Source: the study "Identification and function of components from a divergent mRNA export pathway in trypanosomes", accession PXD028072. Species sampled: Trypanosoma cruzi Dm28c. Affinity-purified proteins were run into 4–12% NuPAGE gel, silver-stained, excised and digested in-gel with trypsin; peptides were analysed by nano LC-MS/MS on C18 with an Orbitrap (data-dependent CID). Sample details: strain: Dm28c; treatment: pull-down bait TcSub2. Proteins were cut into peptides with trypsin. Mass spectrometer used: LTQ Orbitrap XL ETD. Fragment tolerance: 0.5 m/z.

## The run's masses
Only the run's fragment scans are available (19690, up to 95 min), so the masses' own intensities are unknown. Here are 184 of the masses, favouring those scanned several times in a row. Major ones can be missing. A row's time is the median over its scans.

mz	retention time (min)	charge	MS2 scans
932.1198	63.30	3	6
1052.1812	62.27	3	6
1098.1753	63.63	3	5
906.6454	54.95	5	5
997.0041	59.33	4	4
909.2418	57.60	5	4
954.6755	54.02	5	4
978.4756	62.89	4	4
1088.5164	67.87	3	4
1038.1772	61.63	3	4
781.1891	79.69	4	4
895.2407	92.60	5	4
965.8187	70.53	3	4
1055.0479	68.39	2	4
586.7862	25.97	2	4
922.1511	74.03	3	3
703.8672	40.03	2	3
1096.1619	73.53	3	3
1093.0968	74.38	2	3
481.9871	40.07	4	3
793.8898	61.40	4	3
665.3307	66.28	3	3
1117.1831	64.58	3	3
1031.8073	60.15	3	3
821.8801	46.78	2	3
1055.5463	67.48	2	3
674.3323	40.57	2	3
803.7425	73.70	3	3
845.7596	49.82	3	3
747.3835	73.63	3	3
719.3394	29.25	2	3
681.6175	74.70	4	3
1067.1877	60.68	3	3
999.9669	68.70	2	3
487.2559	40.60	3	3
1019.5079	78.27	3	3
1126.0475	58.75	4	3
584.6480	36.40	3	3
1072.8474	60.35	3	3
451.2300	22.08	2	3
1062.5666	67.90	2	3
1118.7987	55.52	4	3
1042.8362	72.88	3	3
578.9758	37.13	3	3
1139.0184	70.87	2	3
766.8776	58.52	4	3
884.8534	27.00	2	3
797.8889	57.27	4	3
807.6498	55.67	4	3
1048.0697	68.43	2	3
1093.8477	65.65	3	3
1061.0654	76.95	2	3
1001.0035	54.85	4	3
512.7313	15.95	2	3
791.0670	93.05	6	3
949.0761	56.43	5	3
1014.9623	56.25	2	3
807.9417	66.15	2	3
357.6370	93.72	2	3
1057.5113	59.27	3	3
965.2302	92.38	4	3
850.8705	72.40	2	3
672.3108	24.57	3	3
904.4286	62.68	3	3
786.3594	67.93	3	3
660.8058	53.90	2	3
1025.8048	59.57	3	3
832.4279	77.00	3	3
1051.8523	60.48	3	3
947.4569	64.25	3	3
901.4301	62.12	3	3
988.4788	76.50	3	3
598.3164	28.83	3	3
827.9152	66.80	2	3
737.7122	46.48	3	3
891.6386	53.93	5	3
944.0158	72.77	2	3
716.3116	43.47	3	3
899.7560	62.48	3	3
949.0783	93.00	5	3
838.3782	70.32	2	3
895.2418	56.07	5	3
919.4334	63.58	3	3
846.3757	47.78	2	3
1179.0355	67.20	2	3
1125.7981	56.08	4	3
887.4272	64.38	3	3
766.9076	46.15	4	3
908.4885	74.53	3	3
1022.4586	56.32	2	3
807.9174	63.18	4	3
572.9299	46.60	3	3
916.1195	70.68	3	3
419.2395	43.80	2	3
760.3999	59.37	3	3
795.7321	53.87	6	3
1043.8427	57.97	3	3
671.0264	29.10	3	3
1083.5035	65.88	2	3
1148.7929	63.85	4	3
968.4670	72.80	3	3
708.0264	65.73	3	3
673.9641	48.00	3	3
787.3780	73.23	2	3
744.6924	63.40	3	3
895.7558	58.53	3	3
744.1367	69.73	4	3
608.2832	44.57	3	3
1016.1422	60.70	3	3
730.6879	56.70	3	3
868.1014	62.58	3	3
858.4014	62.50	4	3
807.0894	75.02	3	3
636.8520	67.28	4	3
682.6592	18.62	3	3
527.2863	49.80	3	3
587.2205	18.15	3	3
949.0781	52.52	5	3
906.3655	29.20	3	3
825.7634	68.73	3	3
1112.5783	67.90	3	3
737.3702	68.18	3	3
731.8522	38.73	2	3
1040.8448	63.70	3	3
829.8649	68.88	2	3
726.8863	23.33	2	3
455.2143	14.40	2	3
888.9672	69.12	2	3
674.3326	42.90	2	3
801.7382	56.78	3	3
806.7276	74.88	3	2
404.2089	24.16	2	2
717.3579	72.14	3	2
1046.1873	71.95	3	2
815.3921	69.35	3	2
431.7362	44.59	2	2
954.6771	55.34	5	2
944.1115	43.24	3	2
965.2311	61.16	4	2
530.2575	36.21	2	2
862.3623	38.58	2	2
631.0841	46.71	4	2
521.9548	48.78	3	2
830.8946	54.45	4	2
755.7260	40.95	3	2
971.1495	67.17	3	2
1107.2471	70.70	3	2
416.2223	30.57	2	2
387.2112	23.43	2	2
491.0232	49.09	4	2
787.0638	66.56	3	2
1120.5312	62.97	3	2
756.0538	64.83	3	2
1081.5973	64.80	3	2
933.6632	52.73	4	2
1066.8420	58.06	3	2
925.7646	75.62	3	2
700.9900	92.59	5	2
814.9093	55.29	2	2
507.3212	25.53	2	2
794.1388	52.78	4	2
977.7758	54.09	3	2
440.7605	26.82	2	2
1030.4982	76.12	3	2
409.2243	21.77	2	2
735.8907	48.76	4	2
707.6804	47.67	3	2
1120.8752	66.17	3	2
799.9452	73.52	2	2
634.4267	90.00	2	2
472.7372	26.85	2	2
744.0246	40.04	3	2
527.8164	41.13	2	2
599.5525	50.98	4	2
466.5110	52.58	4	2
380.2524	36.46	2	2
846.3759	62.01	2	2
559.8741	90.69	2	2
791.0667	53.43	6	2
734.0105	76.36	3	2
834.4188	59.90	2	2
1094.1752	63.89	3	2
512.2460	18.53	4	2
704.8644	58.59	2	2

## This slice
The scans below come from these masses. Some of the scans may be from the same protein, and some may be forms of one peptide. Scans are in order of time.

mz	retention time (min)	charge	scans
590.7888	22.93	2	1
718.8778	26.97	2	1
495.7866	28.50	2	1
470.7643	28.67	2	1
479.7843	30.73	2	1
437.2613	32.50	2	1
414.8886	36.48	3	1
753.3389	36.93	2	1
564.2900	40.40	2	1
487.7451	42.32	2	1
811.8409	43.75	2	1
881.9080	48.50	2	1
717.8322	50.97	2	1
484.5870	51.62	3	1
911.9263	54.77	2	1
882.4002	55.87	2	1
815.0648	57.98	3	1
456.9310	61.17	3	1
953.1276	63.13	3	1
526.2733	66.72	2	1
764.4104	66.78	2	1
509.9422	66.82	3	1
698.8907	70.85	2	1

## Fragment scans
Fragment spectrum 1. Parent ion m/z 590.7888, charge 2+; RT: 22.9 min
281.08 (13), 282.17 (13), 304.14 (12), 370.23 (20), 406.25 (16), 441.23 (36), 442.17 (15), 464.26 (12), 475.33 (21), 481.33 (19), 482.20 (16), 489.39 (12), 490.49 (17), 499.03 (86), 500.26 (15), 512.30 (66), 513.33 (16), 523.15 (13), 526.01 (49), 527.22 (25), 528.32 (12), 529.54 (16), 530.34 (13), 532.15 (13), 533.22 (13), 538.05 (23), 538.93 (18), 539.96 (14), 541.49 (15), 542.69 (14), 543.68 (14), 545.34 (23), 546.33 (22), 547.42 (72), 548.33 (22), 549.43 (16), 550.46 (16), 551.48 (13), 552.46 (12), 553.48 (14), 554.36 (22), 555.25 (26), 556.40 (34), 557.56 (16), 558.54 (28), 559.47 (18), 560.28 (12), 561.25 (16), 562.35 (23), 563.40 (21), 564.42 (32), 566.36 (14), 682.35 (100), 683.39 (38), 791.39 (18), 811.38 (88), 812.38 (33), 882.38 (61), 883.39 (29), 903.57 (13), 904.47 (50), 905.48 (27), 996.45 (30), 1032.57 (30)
Match: SPNAEVAAHER
Reliability: 99%
From: Uncharacterized protein (C3747_45g243, A0A2V2WXX6)
Peak labels: 281.08 [b3-H2O], 304.14 [y2], 370.23 [b4], 406.25 [y7^2+], 441.23 [y3], 442.17 [y3 M+1], 499.03 [y9^2+ or b5], 512.30 [y4], 513.33 [y4 M+1], 547.42 [y10^2+], 682.35 [y6], 683.39 [y6 M+1], 811.38 [y7], 812.38 [y7 M+1], 882.38 [y8], 883.39 [y8 M+1], 996.45 [y9]

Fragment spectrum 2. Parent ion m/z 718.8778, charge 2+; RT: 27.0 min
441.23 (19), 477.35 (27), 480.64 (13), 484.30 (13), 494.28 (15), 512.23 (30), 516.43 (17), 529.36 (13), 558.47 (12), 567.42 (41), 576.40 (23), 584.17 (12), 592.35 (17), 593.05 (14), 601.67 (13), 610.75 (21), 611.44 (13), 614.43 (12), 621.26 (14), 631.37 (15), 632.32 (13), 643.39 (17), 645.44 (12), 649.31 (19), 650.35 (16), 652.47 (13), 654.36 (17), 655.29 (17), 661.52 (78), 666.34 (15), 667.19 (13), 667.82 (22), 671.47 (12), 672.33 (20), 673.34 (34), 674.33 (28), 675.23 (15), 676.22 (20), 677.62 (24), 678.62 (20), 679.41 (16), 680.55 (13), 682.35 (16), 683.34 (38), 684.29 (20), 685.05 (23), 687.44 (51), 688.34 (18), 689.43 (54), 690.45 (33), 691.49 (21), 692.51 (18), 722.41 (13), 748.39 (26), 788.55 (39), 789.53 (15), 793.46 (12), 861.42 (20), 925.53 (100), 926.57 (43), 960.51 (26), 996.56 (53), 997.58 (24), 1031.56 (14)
Match: DTSHAHVLVATSAK
Reliability: 99%
From: Uncharacterized protein (C3747_45g243, A0A2V2WXX6)
Peak labels: 441.23 [b4], 477.35 [y5], 494.28 [b5-H2O], 512.23 [b5], 567.42 [y11^2+], 576.40 [y6], 621.26 [a6], 631.37 [b6-H2O], 649.31 [b6], 661.52 [y13^2+], 671.47 [y7-H2O], 689.43 [y7], 748.39 [b7], 788.55 [y8], 789.53 [y8 M+1], 861.42 [b8], 925.53 [y9], 926.57 [y9 M+1], 960.51 [b9], 996.56 [y10], 997.58 [y10 M+1], 1031.56 [b10]

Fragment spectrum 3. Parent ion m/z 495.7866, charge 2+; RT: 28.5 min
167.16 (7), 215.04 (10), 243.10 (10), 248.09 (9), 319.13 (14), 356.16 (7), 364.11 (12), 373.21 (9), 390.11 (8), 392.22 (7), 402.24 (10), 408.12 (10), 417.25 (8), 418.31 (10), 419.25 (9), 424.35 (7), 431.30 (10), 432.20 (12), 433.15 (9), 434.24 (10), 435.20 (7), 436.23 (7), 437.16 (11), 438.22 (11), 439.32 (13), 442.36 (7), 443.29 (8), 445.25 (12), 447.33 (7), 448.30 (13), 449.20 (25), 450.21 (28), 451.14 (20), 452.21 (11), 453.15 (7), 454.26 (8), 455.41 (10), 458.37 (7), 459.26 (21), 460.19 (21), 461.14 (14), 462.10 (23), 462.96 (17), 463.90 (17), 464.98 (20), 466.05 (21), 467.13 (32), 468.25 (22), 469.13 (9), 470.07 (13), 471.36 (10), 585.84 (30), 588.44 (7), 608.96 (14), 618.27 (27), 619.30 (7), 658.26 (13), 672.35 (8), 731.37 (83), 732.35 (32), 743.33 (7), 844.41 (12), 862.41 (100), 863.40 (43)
Match: KMLEAVATK
Reliability: 95%
From: Uncharacterized protein (C3747_45g243, A0A2V2WXX6)
Peak labels: 243.10 [b2-NH3], 248.09 [y2], 319.13 [y3], 356.16 [b3-NH3], 373.21 [b3], 418.31 [y4], 618.27 [y6], 619.30 [y6 M+1], 672.35 [b6], 731.37 [y7], 732.35 [y7 M+1], 743.33 [b7], 844.41 [b8], 862.41 [y8], 863.40 [y8 M+1]

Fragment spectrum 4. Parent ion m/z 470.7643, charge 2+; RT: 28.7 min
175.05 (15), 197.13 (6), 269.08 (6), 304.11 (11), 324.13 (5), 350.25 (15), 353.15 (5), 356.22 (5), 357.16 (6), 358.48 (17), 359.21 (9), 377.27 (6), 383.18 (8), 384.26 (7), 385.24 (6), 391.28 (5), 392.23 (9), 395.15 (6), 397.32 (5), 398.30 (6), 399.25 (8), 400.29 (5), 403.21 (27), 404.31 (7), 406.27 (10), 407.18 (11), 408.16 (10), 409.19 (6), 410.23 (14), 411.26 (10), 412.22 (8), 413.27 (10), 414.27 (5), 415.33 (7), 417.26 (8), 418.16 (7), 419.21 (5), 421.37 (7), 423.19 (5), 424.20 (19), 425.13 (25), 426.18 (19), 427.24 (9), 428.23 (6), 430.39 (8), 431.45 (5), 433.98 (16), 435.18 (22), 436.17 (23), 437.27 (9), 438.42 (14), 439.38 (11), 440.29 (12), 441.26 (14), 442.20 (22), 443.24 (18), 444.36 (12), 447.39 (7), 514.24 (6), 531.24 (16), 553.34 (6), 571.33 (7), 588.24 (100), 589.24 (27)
Match: [Gln->pyro-Glu]-QLKGQVER
Reliability: 98%
From: Uncharacterized protein (C3747_45g243, A0A2V2WXX6)
Peak labels: 175.05 [y1], 197.13 [a2], 304.11 [y2], 353.15 [b3], 392.23 [b4-H2O], 403.21 [y3], 404.31 [y3 M+1], 410.23 [b4], 514.24 [y4-NH3], 531.24 [y4], 588.24 [y5], 589.24 [y5 M+1]

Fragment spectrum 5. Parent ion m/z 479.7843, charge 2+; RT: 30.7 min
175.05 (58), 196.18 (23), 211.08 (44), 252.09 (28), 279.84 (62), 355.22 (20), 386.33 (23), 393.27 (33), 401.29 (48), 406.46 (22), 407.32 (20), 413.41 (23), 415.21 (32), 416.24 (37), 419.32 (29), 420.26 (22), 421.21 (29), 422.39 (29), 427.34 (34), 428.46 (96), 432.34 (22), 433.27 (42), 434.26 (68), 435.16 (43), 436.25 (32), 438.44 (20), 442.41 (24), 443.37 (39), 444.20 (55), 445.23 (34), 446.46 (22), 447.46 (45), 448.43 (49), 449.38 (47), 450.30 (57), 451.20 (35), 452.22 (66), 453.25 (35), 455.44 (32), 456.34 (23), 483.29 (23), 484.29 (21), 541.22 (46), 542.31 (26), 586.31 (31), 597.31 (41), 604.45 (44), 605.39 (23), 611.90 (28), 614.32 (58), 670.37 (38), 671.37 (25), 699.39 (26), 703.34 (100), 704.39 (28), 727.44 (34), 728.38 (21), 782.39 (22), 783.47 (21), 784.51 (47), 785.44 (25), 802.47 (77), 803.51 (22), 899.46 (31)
Match: RVVQMIGR
Reliability: 95%
From: Uncharacterized protein (C3747_45g243, A0A2V2WXX6)
Peak labels: 175.05 [y1], 355.22 [b3], 483.29 [b4], 604.45 [y5], 605.39 [y5 M+1], 614.32 [b5], 703.34 [y6], 704.39 [y6 M+1], 727.44 [b6], 728.38 [b6 M+1], 784.51 [b7], 785.44 [b7 M+1], 802.47 [y7], 803.51 [y7 M+1]

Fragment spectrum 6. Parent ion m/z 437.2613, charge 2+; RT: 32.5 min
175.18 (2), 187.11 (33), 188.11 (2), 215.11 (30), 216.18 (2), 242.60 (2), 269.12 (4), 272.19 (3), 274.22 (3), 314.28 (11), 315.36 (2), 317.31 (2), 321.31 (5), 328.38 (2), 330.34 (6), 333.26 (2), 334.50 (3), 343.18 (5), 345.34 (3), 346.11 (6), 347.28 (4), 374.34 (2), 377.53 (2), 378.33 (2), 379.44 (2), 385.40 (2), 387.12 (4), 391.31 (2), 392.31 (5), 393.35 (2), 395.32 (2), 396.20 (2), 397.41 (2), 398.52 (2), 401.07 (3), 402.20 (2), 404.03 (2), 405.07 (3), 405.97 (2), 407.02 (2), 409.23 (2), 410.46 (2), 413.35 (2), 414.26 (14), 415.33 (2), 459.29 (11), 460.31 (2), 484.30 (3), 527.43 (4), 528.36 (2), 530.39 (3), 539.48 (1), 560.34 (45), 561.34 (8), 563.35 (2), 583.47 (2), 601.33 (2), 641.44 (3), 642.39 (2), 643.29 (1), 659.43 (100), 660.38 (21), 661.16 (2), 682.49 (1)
Match: TLVTNAVR
Reliability: 99%
From: Uncharacterized protein (C3747_45g243, A0A2V2WXX6)
Peak labels: 187.11 [a2], 215.11 [b2], 274.22 [y2], 314.28 [b3], 345.34 [y3], 459.29 [y4], 460.31 [y4 M+1], 560.34 [y5], 561.34 [y5 M+1], 641.44 [y6-H2O], 659.43 [y6], 660.38 [y6 M+1]

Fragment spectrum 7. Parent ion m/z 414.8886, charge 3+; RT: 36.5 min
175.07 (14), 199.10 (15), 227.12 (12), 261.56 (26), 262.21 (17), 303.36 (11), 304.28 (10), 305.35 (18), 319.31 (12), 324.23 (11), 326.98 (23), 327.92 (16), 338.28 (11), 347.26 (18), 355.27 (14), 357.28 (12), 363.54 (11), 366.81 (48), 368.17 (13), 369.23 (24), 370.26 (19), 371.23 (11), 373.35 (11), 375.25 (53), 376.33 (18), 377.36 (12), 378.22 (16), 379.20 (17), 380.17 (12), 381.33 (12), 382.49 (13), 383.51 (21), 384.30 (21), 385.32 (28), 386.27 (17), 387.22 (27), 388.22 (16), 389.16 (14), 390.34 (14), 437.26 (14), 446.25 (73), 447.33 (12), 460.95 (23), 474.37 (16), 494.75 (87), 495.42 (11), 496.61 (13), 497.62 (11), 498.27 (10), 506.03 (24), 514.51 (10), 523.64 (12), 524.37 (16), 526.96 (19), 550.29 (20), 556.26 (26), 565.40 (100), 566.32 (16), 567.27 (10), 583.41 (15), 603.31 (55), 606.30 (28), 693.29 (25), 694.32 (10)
Match: ISHVLSC[Carbamidomethyl]ALDK
Reliability: 99%
From: Uncharacterized protein (C3747_45g243, A0A2V2WXX6)
Peak labels: 262.21 [y2], 319.31 [b6^2+], 347.26 [y6^2+], 375.25 [y3], 376.33 [y3 M+1], 437.26 [b4], 446.25 [y4], 447.33 [y4 M+1], 550.29 [b5], 565.40 [y10^2+], 606.30 [y5], 693.29 [y6], 694.32 [y6 M+1]

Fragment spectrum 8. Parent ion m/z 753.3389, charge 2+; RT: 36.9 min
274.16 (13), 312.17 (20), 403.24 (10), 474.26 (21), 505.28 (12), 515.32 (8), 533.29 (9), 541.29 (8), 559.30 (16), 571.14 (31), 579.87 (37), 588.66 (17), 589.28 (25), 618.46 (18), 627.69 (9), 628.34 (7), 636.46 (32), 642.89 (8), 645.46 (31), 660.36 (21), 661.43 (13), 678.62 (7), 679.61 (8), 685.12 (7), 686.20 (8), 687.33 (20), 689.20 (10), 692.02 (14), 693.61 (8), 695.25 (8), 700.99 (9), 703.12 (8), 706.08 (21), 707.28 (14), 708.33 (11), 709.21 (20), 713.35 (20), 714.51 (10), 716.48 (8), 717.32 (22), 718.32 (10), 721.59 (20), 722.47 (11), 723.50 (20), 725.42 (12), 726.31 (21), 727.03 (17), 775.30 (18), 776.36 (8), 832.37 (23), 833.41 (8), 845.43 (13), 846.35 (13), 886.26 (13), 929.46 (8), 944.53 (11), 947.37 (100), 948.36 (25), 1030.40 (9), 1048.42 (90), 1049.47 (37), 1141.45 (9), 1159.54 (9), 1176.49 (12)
Match: DTLQTN[Deamidated]GDADAEVR
Reliability: 95%
From: a variant or close relative of Uncharacterized protein (C3747_45g243, A0A2V2WXX6)
Peak labels: 274.16 [y2], 312.17 [b3-H2O], 403.24 [y3], 474.26 [y4], 541.29 [b5-H2O], 559.30 [b5], 579.87 [y11-H2O^2+], 589.28 [y5], 636.46 [y12-H2O^2+], 645.46 [y12^2+], 660.36 [y6], 713.35 [b7-H2O], 714.51 [b7-H2O M+1], 775.30 [y7], 776.36 [y7 M+1], 832.37 [y8], 833.41 [y8 M+1], 947.37 [y9], 948.36 [y9 M+1], 1030.40 [y10-H2O], 1048.42 [y10], 1049.47 [y10 M+1], 1176.49 [y11]

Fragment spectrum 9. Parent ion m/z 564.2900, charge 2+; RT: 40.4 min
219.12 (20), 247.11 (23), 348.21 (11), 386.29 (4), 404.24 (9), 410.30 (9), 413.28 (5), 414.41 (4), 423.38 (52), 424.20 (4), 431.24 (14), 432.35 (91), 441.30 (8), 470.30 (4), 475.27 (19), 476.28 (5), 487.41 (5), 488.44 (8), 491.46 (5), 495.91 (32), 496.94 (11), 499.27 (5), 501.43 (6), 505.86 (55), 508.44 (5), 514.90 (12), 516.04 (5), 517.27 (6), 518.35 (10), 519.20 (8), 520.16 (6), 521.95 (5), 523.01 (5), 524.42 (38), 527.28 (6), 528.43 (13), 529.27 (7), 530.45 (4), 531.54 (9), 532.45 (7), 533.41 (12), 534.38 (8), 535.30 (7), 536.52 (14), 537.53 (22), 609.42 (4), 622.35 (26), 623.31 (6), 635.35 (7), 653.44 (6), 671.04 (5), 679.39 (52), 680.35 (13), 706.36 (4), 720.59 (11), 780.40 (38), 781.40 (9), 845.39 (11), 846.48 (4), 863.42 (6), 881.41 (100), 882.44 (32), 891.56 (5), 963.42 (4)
Match: VFTTGFAQEK
Reliability: 99%
From: Uncharacterized protein (C3747_45g243, A0A2V2WXX6)
Peak labels: 219.12 [a2], 247.11 [b2], 348.21 [b3], 386.29 [y3-H2O], 404.24 [y3], 431.24 [b4-H2O], 441.30 [y8^2+], 475.27 [y4], 476.28 [y4 M+1], 514.90 [y9^2+], 622.35 [y5], 623.31 [y5 M+1], 635.35 [b6-H2O], 653.44 [b6], 679.39 [y6], 680.35 [y6 M+1], 706.36 [b7-H2O], 780.40 [y7], 781.40 [y7 M+1], 863.42 [y8-H2O], 881.41 [y8], 882.44 [y8 M+1], 963.42 [b9-H2O]

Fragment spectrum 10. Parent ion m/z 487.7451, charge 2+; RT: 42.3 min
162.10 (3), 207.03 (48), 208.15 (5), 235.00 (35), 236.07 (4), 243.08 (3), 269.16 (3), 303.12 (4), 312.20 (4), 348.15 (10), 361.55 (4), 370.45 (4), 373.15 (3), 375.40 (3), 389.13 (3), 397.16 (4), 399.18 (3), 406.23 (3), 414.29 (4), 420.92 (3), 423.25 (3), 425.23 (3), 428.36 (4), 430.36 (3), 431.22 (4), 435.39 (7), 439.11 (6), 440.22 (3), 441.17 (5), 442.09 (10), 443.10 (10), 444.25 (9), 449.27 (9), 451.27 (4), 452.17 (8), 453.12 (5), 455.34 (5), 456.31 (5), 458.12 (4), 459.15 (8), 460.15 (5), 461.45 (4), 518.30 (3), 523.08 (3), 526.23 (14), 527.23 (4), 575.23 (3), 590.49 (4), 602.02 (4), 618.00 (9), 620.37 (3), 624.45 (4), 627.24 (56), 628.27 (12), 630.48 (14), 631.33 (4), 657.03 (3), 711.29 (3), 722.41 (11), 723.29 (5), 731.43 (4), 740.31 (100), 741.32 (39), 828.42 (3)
Match: SFLTSYEK
Reliability: 95%
From: Uncharacterized protein (C3747_45g243, A0A2V2WXX6)
Peak labels: 207.03 [a2], 235.00 [b2], 348.15 [b3], 431.22 [b4-H2O], 439.11 [y3], 449.27 [b4], 518.30 [b5-H2O], 526.23 [y4], 527.23 [y4 M+1], 627.24 [y5], 628.27 [y5 M+1], 722.41 [y6-H2O], 740.31 [y6], 741.32 [y6 M+1], 828.42 [b7]

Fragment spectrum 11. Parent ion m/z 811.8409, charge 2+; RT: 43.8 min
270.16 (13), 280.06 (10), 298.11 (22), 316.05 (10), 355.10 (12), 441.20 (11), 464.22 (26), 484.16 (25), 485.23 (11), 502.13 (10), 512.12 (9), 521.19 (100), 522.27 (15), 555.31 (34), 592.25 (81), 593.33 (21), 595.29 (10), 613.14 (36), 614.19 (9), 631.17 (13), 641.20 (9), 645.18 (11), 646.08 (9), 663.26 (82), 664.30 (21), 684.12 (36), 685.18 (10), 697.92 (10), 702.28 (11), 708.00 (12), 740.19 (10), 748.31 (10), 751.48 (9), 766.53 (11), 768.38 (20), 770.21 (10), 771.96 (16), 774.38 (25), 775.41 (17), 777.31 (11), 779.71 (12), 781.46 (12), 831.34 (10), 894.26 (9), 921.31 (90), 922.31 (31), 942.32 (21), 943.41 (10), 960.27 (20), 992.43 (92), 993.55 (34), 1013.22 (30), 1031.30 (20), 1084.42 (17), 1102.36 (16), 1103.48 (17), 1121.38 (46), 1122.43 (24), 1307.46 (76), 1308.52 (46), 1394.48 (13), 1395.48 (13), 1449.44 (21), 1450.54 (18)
Match: [Acetyl]-WSGEEAEEAAGGTMR
Reliability: 85%
Alternatives: none of these (confidence 15%)
From: a variant or close relative of Uncharacterized protein (C3747_45g243, A0A2V2WXX6)
Peak labels: 298.11 [b2-H2O], 316.05 [b2], 355.10 [b3-H2O], 464.22 [y4], 484.16 [b4-H2O], 485.23 [b4-H2O M+1], 502.13 [b4], 521.19 [y5], 522.27 [y5 M+1], 592.25 [y6], 593.33 [y6 M+1], 613.14 [b5-H2O], 614.19 [b5-H2O M+1], 631.17 [b5], 645.18 [y13-H2O^2+ or y7-H2O], 663.26 [y7], 664.30 [y7 M+1], 684.12 [b6-H2O], 685.18 [b6-H2O M+1], 697.92 [y14^2+], 702.28 [b6], 831.34 [b7], 921.31 [y9], 922.31 [y9 M+1], 942.32 [b8-H2O], 943.41 [b8-H2O M+1], 960.27 [b8], 992.43 [y10], 993.55 [y10 M+1], 1031.30 [b9], 1084.42 [b10-H2O], 1102.36 [b10], 1121.38 [y11], 1122.43 [y11 M+1], 1307.46 [y13], 1308.52 [y13 M+1], 1394.48 [y14], 1395.48 [y14 M+1]

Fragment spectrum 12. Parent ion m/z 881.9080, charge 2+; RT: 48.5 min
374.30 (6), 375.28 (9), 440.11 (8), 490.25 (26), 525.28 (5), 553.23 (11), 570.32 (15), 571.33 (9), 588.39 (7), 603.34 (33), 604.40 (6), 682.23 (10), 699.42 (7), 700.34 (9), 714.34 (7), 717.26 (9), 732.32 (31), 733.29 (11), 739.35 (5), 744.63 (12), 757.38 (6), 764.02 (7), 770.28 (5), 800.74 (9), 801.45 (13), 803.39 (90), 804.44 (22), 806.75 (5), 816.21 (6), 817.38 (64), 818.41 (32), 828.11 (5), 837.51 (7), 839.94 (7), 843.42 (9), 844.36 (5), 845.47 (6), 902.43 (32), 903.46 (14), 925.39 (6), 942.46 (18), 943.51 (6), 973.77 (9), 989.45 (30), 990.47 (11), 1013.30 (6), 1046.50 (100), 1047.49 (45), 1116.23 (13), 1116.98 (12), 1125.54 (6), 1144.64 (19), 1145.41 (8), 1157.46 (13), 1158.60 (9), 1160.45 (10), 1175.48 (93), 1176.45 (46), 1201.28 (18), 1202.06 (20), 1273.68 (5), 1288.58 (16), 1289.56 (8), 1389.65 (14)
Match: NGSDTIEGSVAEIDEAR
Reliability: 99%
From: Uncharacterized protein (C3747_45g243, A0A2V2WXX6)
Peak labels: 374.30 [b4], 375.28 [y3], 490.25 [y4], 570.32 [b6-H2O], 603.34 [y5], 604.40 [y5 M+1], 700.34 [b7-NH3], 714.34 [y6-H2O], 717.26 [b7], 732.32 [y6], 733.29 [y6 M+1], 757.38 [b8-NH3], 803.39 [y7], 804.44 [y7 M+1], 902.43 [y8], 903.46 [y8 M+1], 942.46 [b10-H2O], 989.45 [y9], 990.47 [y9 M+1], 1013.30 [b11-H2O], 1046.50 [y10], 1047.49 [y10 M+1], 1157.46 [y11-H2O], 1158.60 [y11-H2O M+1], 1160.45 [b12], 1175.48 [y11], 1176.45 [y11 M+1], 1273.68 [b13], 1288.58 [y12], 1289.56 [y12 M+1], 1389.65 [y13]

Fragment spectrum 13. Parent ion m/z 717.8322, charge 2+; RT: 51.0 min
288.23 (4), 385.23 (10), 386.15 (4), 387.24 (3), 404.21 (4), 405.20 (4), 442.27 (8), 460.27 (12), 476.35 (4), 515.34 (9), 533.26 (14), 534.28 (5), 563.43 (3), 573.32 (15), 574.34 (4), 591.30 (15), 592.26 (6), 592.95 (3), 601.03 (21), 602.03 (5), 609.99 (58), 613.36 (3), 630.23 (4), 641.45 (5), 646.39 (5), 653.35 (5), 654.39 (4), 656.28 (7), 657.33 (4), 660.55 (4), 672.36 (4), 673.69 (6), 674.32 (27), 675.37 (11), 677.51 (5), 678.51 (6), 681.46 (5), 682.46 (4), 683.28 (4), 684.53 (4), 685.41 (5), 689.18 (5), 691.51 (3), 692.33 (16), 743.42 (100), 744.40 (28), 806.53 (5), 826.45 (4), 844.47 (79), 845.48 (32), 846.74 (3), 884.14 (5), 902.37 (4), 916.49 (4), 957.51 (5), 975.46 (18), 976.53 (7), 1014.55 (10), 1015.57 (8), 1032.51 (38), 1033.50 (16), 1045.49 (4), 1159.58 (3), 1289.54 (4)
Match: DTWGMTPIEQEK
Reliability: 99%
From: Uncharacterized protein (C3747_45g243, A0A2V2WXX6)
Peak labels: 385.23 [b3-H2O], 404.21 [y3], 442.27 [b4-H2O], 460.27 [b4], 515.34 [y4-H2O], 533.26 [y4], 534.28 [y4 M+1], 573.32 [b5-H2O], 574.34 [b5-H2O M+1], 591.30 [b5], 592.26 [b5 M+1], 601.03 [y10-H2O^2+], 609.99 [y10^2+], 646.39 [y5], 674.32 [b6-H2O], 675.37 [b6-H2O M+1], 692.33 [b6], 743.42 [y6], 744.40 [y6 M+1], 826.45 [y7-H2O], 844.47 [y7], 845.48 [y7 M+1], 902.37 [b8], 957.51 [y8-H2O], 975.46 [y8], 976.53 [y8 M+1], 1014.55 [y9-H2O], 1032.51 [y9], 1033.50 [y9 M+1], 1159.58 [b10]

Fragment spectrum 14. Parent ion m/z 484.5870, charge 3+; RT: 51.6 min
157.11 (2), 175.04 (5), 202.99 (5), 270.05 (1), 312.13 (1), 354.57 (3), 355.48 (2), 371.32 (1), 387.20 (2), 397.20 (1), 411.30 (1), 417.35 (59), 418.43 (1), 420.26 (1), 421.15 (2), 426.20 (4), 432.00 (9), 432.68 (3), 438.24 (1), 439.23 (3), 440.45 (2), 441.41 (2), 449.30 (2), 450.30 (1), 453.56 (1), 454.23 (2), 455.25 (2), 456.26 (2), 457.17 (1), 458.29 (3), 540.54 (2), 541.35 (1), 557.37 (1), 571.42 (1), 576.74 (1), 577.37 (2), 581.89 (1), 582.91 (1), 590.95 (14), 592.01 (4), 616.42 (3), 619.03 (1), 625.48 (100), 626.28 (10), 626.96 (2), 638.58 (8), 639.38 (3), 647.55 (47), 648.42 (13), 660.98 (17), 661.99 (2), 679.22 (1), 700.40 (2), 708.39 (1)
Match: MAPWHEELAVLR
Reliability: 99%
From: Uncharacterized protein (C3747_45g243, A0A2V2WXX6)
Peak labels: 202.99 [b2], 417.35 [y10^3+], 432.00 [b7-H2O^2+], 458.29 [y4], 616.42 [y10-H2O^2+], 625.48 [y10^2+], 660.98 [y11^2+]

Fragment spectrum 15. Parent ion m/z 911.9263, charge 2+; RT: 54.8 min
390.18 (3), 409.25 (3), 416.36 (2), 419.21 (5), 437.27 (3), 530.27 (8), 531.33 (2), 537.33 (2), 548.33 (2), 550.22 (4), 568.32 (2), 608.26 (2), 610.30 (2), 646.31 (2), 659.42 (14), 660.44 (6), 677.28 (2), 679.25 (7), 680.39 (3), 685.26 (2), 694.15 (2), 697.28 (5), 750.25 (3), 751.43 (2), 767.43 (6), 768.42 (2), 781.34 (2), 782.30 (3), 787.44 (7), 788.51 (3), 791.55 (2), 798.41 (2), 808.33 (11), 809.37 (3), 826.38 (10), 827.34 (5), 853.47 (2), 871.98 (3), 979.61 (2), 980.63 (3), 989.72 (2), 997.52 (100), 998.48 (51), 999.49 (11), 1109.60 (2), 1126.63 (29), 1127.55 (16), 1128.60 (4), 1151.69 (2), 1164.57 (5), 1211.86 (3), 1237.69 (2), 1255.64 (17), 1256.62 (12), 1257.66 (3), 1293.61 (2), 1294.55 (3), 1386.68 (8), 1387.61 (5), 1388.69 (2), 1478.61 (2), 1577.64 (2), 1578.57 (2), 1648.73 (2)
Match: SMAFMEEPLQENAVAR
Reliability: 99%
From: Uncharacterized protein (C3747_45g243, A0A2V2WXX6)
Peak labels: 409.25 [a4], 416.36 [y4], 419.21 [b4-H2O], 437.27 [b4], 530.27 [y5], 531.33 [y5 M+1], 550.22 [b5-H2O], 568.32 [b5], 659.42 [y6], 660.44 [y6 M+1], 679.25 [b6-H2O], 680.39 [b6-H2O M+1], 697.28 [b6], 767.43 [y13^2+], 787.44 [y7], 788.51 [y7 M+1], 798.41 [a7], 808.33 [b7-H2O], 809.37 [b7-H2O M+1], 826.38 [b7], 827.34 [b7 M+1], 979.61 [y9-H2O], 980.63 [y9-NH3], 997.52 [y9], 998.48 [y9 M+1], 1109.60 [y10-NH3], 1126.63 [y10], 1127.55 [y10 M+1], 1164.57 [b10], 1237.69 [y11-H2O], 1255.64 [y11], 1256.62 [y11 M+1], 1293.61 [b11], 1386.68 [y12], 1387.61 [y12 M+1], 1478.61 [b13], 1577.64 [b14], 1578.57 [b14 M+1], 1648.73 [b15]

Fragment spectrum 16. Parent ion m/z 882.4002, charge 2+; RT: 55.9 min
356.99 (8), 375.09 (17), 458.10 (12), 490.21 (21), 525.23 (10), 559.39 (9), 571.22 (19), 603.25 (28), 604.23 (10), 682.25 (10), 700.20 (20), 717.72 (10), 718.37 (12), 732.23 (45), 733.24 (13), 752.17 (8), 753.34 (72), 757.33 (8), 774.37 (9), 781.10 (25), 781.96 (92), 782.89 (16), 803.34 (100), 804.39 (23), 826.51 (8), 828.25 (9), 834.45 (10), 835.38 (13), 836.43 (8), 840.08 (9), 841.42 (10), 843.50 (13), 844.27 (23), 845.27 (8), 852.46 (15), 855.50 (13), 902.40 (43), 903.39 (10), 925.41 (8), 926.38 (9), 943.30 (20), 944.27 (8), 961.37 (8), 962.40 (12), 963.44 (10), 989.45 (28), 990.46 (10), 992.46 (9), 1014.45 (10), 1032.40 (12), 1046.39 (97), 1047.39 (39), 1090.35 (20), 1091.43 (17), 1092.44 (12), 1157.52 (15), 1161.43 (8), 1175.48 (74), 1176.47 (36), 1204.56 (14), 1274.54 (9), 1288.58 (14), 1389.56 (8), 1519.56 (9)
Against scan 12, the neutral mass is about 0.98 Da heavier. Recurring here: scan 12's y5, y6, y7, y8, y9, y10, y11 and y12.
Match: N[Deamidated]GSDTIEGSVAEIDEAR
Reliability: 95%
From: Uncharacterized protein (C3747_45g243, A0A2V2WXX6)
Peak labels: 356.99 [b4-H2O], 375.09 [b4 or y3], 458.10 [b5-H2O], 490.21 [y4], 571.22 [b6-H2O], 603.25 [y5], 604.23 [y5 M+1], 700.20 [b7-H2O], 718.37 [b7], 732.23 [y6], 733.24 [y6 M+1], 753.34 [y14^2+], 757.33 [b8-H2O], 803.34 [y7], 804.39 [y7 M+1], 844.27 [b9-H2O], 902.40 [y8], 903.39 [y8 M+1], 943.30 [b10-H2O], 961.37 [b10], 989.45 [y9], 990.46 [y9 M+1], 1014.45 [b11-H2O], 1032.40 [b11], 1046.39 [y10], 1047.39 [y10 M+1], 1157.52 [y11-H2O], 1161.43 [b12], 1175.48 [y11], 1176.47 [y11 M+1], 1274.54 [b13], 1288.58 [y12], 1389.56 [b14 or y13]

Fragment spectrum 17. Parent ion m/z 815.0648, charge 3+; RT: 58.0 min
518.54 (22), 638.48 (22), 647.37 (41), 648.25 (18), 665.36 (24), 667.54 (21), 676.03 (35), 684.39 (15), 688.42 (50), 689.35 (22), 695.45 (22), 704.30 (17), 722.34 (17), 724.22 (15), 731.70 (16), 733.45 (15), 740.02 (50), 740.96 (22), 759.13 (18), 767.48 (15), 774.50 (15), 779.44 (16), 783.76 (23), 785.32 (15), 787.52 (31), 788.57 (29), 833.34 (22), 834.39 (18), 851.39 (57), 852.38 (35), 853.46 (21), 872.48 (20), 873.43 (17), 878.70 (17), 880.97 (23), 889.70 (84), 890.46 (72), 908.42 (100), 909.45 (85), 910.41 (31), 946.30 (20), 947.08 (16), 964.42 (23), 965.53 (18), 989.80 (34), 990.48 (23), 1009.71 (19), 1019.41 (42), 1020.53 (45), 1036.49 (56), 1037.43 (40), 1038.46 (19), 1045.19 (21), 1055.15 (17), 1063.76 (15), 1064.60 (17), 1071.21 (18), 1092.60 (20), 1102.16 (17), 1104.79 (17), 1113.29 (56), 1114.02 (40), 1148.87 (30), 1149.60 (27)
Match: TAYESIGELQNSLQGYDQQVAK isolated at M+1
Reliability: 90%
From: RNA-binding protein (TCDM_00519, V5BWY8)
Peak labels: 638.48 [b12-H2O^2+], 647.37 [b12^2+], 665.36 [b6], 676.03 [y12^2+], 688.42 [y6], 689.35 [y6 M+1], 704.30 [b7-H2O or b13^2+], 722.34 [b7], 740.02 [y13^2+], 787.52 [b15-H2O^2+ or y14-H2O^2+], 833.34 [b8-H2O or y7-H2O], 851.39 [y7 or b8], 889.70 [y16^2+], 908.42 [y8], 964.42 [b9], 965.53 [b9 M+1], 989.80 [y18^2+], 1036.49 [y9], 1037.43 [y9 M+1], 1063.76 [b19^2+], 1092.60 [b10], 1113.29 [b20^2+], 1149.60 [y10]

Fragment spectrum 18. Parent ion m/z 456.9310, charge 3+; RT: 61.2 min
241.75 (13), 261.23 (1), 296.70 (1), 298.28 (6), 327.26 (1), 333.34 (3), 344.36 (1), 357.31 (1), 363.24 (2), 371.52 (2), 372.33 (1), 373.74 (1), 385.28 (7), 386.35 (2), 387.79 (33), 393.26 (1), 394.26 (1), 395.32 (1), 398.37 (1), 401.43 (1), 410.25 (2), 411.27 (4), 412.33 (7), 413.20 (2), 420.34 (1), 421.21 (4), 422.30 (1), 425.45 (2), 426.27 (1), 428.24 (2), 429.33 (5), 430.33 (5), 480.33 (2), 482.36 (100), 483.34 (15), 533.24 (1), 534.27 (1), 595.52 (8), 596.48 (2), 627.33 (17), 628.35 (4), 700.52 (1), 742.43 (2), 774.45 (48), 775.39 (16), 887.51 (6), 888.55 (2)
Match: HGLTAFFLPPLR
Reliability: 90%
From: Uncharacterized protein (C3747_45g243, A0A2V2WXX6)
Peak labels: 241.75 [y4^2+], 298.28 [y5^2+], 385.28 [y3], 386.35 [y3 M+1], 387.79 [b7^2+], 482.36 [y4], 483.34 [y4 M+1], 595.52 [y5], 596.48 [y5 M+1], 627.33 [b6], 628.35 [b6 M+1], 774.45 [b7], 775.39 [b7 M+1], 887.51 [b8], 888.55 [b8 M+1]

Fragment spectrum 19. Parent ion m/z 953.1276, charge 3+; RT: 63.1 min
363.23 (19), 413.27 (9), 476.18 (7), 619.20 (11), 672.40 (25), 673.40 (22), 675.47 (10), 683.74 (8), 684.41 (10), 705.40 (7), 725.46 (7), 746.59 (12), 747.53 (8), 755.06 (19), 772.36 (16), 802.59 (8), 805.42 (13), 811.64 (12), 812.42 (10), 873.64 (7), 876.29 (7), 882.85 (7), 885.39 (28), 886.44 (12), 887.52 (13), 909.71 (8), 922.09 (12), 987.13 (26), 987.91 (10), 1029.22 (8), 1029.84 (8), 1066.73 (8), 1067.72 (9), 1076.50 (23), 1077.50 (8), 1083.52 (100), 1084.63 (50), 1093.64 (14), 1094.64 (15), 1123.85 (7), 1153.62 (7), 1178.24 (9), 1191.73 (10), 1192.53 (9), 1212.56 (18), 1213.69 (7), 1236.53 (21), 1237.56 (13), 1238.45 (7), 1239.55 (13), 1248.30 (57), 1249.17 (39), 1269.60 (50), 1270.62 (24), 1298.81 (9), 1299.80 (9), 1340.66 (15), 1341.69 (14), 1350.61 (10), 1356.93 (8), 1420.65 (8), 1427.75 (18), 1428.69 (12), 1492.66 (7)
Match: HLLTFLC[Carbamidomethyl]PGNNVAALC[Carbamidomethyl]DC[Carbamidomethyl]EPVITDK
Reliability: 99%
From: Uncharacterized protein (C3747_45g243, A0A2V2WXX6)
Peak labels: 363.23 [y3], 476.18 [y4], 672.40 [y6], 683.74 [b12^2+], 725.46 [b6], 746.59 [y13^2+], 755.06 [b14^2+], 802.59 [b15-H2O^2+], 811.64 [b15^2+], 885.39 [b7], 886.44 [b7 M+1], 987.13 [y18^2+], 1029.22 [b18^2+], 1076.50 [y9], 1077.50 [y9 M+1], 1093.64 [b19^2+], 1123.85 [y20^2+], 1153.62 [b10], 1191.73 [b21^2+], 1236.53 [y10], 1237.56 [y10 M+1], 1248.30 [b22^2+], 1298.81 [b23^2+], 1420.65 [y12]

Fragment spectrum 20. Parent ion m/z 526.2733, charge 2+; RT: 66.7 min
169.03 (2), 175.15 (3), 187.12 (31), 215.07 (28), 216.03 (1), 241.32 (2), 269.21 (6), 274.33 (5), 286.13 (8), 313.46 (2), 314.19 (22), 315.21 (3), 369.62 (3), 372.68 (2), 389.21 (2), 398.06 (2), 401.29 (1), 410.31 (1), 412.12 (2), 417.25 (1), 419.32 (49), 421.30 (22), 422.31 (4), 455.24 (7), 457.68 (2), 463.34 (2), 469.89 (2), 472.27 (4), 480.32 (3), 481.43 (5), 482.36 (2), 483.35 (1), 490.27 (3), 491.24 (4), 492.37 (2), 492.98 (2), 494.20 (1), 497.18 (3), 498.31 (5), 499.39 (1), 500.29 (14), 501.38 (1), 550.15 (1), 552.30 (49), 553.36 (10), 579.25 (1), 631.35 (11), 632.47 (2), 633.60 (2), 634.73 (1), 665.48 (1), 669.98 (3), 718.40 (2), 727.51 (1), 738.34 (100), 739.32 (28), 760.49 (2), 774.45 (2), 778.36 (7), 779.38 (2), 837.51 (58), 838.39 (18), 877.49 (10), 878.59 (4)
Match: DVVWMFVR
Reliability: 99%
From: Uncharacterized protein (C3747_45g243, A0A2V2WXX6)
Peak labels: 175.15 [y1], 187.12 [a2], 215.07 [b2], 274.33 [y2], 286.13 [a3], 314.19 [b3], 419.32 [y6^2+], 421.30 [y3], 422.31 [y3 M+1], 472.27 [a4], 500.29 [b4], 501.38 [b4 M+1], 552.30 [y4], 553.36 [y4 M+1], 631.35 [b5], 632.47 [b5 M+1], 738.34 [y5], 739.32 [y5 M+1], 760.49 [b6-H2O], 778.36 [b6], 779.38 [b6 M+1], 837.51 [y6], 838.39 [y6 M+1], 877.49 [b7], 878.59 [b7 M+1]

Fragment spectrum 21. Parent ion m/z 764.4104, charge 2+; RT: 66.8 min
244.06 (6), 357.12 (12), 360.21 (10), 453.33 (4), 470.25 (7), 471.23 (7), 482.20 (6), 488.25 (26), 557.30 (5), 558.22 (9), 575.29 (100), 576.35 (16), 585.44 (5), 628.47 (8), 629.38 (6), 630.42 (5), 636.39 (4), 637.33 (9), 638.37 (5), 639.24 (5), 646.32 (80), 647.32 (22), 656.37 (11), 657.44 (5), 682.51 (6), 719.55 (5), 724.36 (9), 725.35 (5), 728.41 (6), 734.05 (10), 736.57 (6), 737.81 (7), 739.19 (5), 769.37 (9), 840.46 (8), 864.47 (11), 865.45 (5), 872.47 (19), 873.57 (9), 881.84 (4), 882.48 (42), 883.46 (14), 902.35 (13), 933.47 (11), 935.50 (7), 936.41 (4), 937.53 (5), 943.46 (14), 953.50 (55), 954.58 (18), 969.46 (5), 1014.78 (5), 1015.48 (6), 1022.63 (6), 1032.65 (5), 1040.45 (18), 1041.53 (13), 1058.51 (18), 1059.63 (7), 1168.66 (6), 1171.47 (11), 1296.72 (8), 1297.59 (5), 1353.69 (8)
Match: DQLLDALLASQQGR
Reliability: 99%
From: Uncharacterized protein (C3747_45g243, A0A2V2WXX6)
Peak labels: 244.06 [b2], 357.12 [b3], 360.21 [y3], 453.33 [b4-NH3], 471.23 [y4-NH3], 488.25 [y4], 558.22 [y5-NH3], 575.29 [y5], 576.35 [y5 M+1], 639.24 [b6-NH3], 646.32 [y6], 647.32 [y6 M+1], 656.37 [b6], 657.44 [b6 M+1], 769.37 [b7], 864.47 [b8-H2O], 872.47 [y8], 873.57 [y8 M+1], 882.48 [b8], 883.46 [b8 M+1], 935.50 [b9-H2O], 943.46 [y9], 953.50 [b9], 954.58 [b9 M+1], 1022.63 [b10-H2O], 1040.45 [b10], 1058.51 [y10], 1059.63 [y10 M+1], 1168.66 [b11], 1171.47 [y11], 1296.72 [b12], 1297.59 [b12 M+1], 1353.69 [b13]

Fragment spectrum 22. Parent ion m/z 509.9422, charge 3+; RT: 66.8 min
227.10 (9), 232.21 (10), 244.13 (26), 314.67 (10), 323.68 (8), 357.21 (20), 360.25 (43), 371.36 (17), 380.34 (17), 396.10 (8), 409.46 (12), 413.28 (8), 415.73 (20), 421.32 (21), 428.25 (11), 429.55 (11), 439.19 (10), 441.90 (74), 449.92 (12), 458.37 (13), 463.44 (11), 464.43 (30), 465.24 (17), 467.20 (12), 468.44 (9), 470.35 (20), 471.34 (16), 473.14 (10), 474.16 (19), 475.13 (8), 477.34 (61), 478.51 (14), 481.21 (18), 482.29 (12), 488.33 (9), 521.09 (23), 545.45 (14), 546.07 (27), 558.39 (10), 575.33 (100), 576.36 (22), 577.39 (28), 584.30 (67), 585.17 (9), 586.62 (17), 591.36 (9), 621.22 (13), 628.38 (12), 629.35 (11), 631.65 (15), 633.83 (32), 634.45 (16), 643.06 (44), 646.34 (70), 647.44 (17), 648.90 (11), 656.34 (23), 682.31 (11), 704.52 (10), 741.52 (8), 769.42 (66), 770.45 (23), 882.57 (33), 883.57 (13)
Same neutral mass as scan 21, at another charge and at about the same time. The peaks in common include scan 21's b3, b6, b7, b8, y3, y4, y5 and y6.
Match: DQLLDALLASQQGR
Reliability: 99%
From: Uncharacterized protein (C3747_45g243, A0A2V2WXX6)
Peak labels: 227.10 [b2-NH3], 232.21 [y2], 244.13 [b2], 357.21 [b3], 360.25 [y3], 380.34 [y7^2+], 441.90 [b8^2+], 470.35 [b4 or y4-H2O], 477.34 [b9^2+], 488.33 [y4], 575.33 [y5], 576.36 [y5 M+1], 586.62 [y11^2+], 628.38 [y6-H2O or a6], 643.06 [y12^2+], 646.34 [y6], 647.44 [y6 M+1], 648.90 [b12^2+], 656.34 [b6], 769.42 [b7], 770.45 [b7 M+1], 882.57 [b8], 883.57 [b8 M+1]

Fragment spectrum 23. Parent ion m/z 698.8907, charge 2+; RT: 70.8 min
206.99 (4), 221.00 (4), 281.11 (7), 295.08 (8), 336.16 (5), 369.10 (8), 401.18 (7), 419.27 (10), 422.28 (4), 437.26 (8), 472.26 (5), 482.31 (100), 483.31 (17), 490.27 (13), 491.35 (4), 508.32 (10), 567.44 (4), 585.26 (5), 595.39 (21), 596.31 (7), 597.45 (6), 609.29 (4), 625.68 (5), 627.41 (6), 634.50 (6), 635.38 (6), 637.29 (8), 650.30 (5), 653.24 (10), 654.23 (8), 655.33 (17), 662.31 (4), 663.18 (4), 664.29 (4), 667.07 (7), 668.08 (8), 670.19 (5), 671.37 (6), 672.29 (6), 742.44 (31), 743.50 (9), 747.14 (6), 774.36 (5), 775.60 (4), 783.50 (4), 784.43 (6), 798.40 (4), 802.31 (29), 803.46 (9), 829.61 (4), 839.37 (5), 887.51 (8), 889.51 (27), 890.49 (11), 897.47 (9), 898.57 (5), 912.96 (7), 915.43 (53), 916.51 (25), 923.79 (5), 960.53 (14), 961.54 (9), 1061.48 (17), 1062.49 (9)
Compared with scan 18, the neutral mass is about 28.00 Da heavier. Recurring here: scan 18's y4 and y5. Moved by the same mass: that scan's b6 to 655.33, b7 to 802.31, b8 to 915.43.
Match: [Formyl]-HGLTAFFLPPLR
Reliability: 80%
Alternatives: none of these (confidence 20%)
From: Uncharacterized protein (C3747_45g243, A0A2V2WXX6), if the peptide is right
Peak labels: 336.16 [b3], 419.27 [b4-H2O], 437.26 [b4], 482.31 [y4], 483.31 [y4 M+1], 490.27 [b5-H2O], 491.35 [b5-H2O M+1], 508.32 [b5], 595.39 [y5], 596.31 [y5 M+1], 637.29 [b6-H2O], 655.33 [b6], 742.44 [y6], 743.50 [y6 M+1], 774.36 [a7], 784.43 [b7-H2O], 802.31 [b7], 803.46 [b7 M+1], 889.51 [y7], 890.49 [y7 M+1], 897.47 [b8-H2O], 898.57 [b8-H2O M+1], 915.43 [b8], 916.51 [b8 M+1], 960.53 [y8], 961.54 [y8 M+1], 1061.48 [y9], 1062.49 [y9 M+1]

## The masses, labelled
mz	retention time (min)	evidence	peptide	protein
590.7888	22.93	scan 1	SPNAEVAAHER	Uncharacterized protein (A0A2V2WXX6)
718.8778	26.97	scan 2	DTSHAHVLVATSAK	Uncharacterized protein (A0A2V2WXX6)
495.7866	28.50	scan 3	KMLEAVATK	Uncharacterized protein (A0A2V2WXX6)
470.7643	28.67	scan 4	[Gln->pyro-Glu]-QLKGQVER	Uncharacterized protein (A0A2V2WXX6)
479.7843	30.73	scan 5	RVVQMIGR	Uncharacterized protein (A0A2V2WXX6)
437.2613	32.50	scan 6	TLVTNAVR	Uncharacterized protein (A0A2V2WXX6)
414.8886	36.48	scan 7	ISHVLSC[Carbamidomethyl]ALDK	Uncharacterized protein (A0A2V2WXX6)
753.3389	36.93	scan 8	DTLQTN[Deamidated]GDADAEVR	a variant or close relative of Uncharacterized protein (A0A2V2WXX6)
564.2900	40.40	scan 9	VFTTGFAQEK	Uncharacterized protein (A0A2V2WXX6)
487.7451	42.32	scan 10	SFLTSYEK	Uncharacterized protein (A0A2V2WXX6)
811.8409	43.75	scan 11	[Acetyl]-WSGEEAEEAAGGTMR	a variant or close relative of Uncharacterized protein (A0A2V2WXX6)
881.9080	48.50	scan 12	NGSDTIEGSVAEIDEAR	Uncharacterized protein (A0A2V2WXX6)
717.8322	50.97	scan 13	DTWGMTPIEQEK	Uncharacterized protein (A0A2V2WXX6)
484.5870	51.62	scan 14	MAPWHEELAVLR	Uncharacterized protein (A0A2V2WXX6)
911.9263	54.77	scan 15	SMAFMEEPLQENAVAR	Uncharacterized protein (A0A2V2WXX6)
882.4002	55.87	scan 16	N[Deamidated]GSDTIEGSVAEIDEAR	Uncharacterized protein (A0A2V2WXX6)
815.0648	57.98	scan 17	TAYESIGELQNSLQGYDQQVAK isolated at M+1	RNA-binding protein (V5BWY8)
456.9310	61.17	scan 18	HGLTAFFLPPLR	Uncharacterized protein (A0A2V2WXX6)
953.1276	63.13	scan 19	HLLTFLC[Carbamidomethyl]PGNNVAALC[Carbamidomethyl]DC[Carbamidomethyl]EPVITDK	Uncharacterized protein (A0A2V2WXX6)
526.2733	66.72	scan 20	DVVWMFVR	Uncharacterized protein (A0A2V2WXX6)
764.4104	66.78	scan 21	DQLLDALLASQQGR	Uncharacterized protein (A0A2V2WXX6)
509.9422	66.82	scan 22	DQLLDALLASQQGR	Uncharacterized protein (A0A2V2WXX6)
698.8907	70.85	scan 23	[Formyl]-HGLTAFFLPPLR (uncertain)	Uncharacterized protein (A0A2V2WXX6), if the peptide is right

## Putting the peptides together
- Scans 1, 2, 3, 4, 5, 6, 7, 8, 9, 10, 11, 12, 13, 14, 15, 16, 18, 19, 20, 21 and 22: 19 peptides of Uncharacterized protein (C3747_45g243, A0A2V2WXX6) or of its close relatives. Scan 23 may belong here too.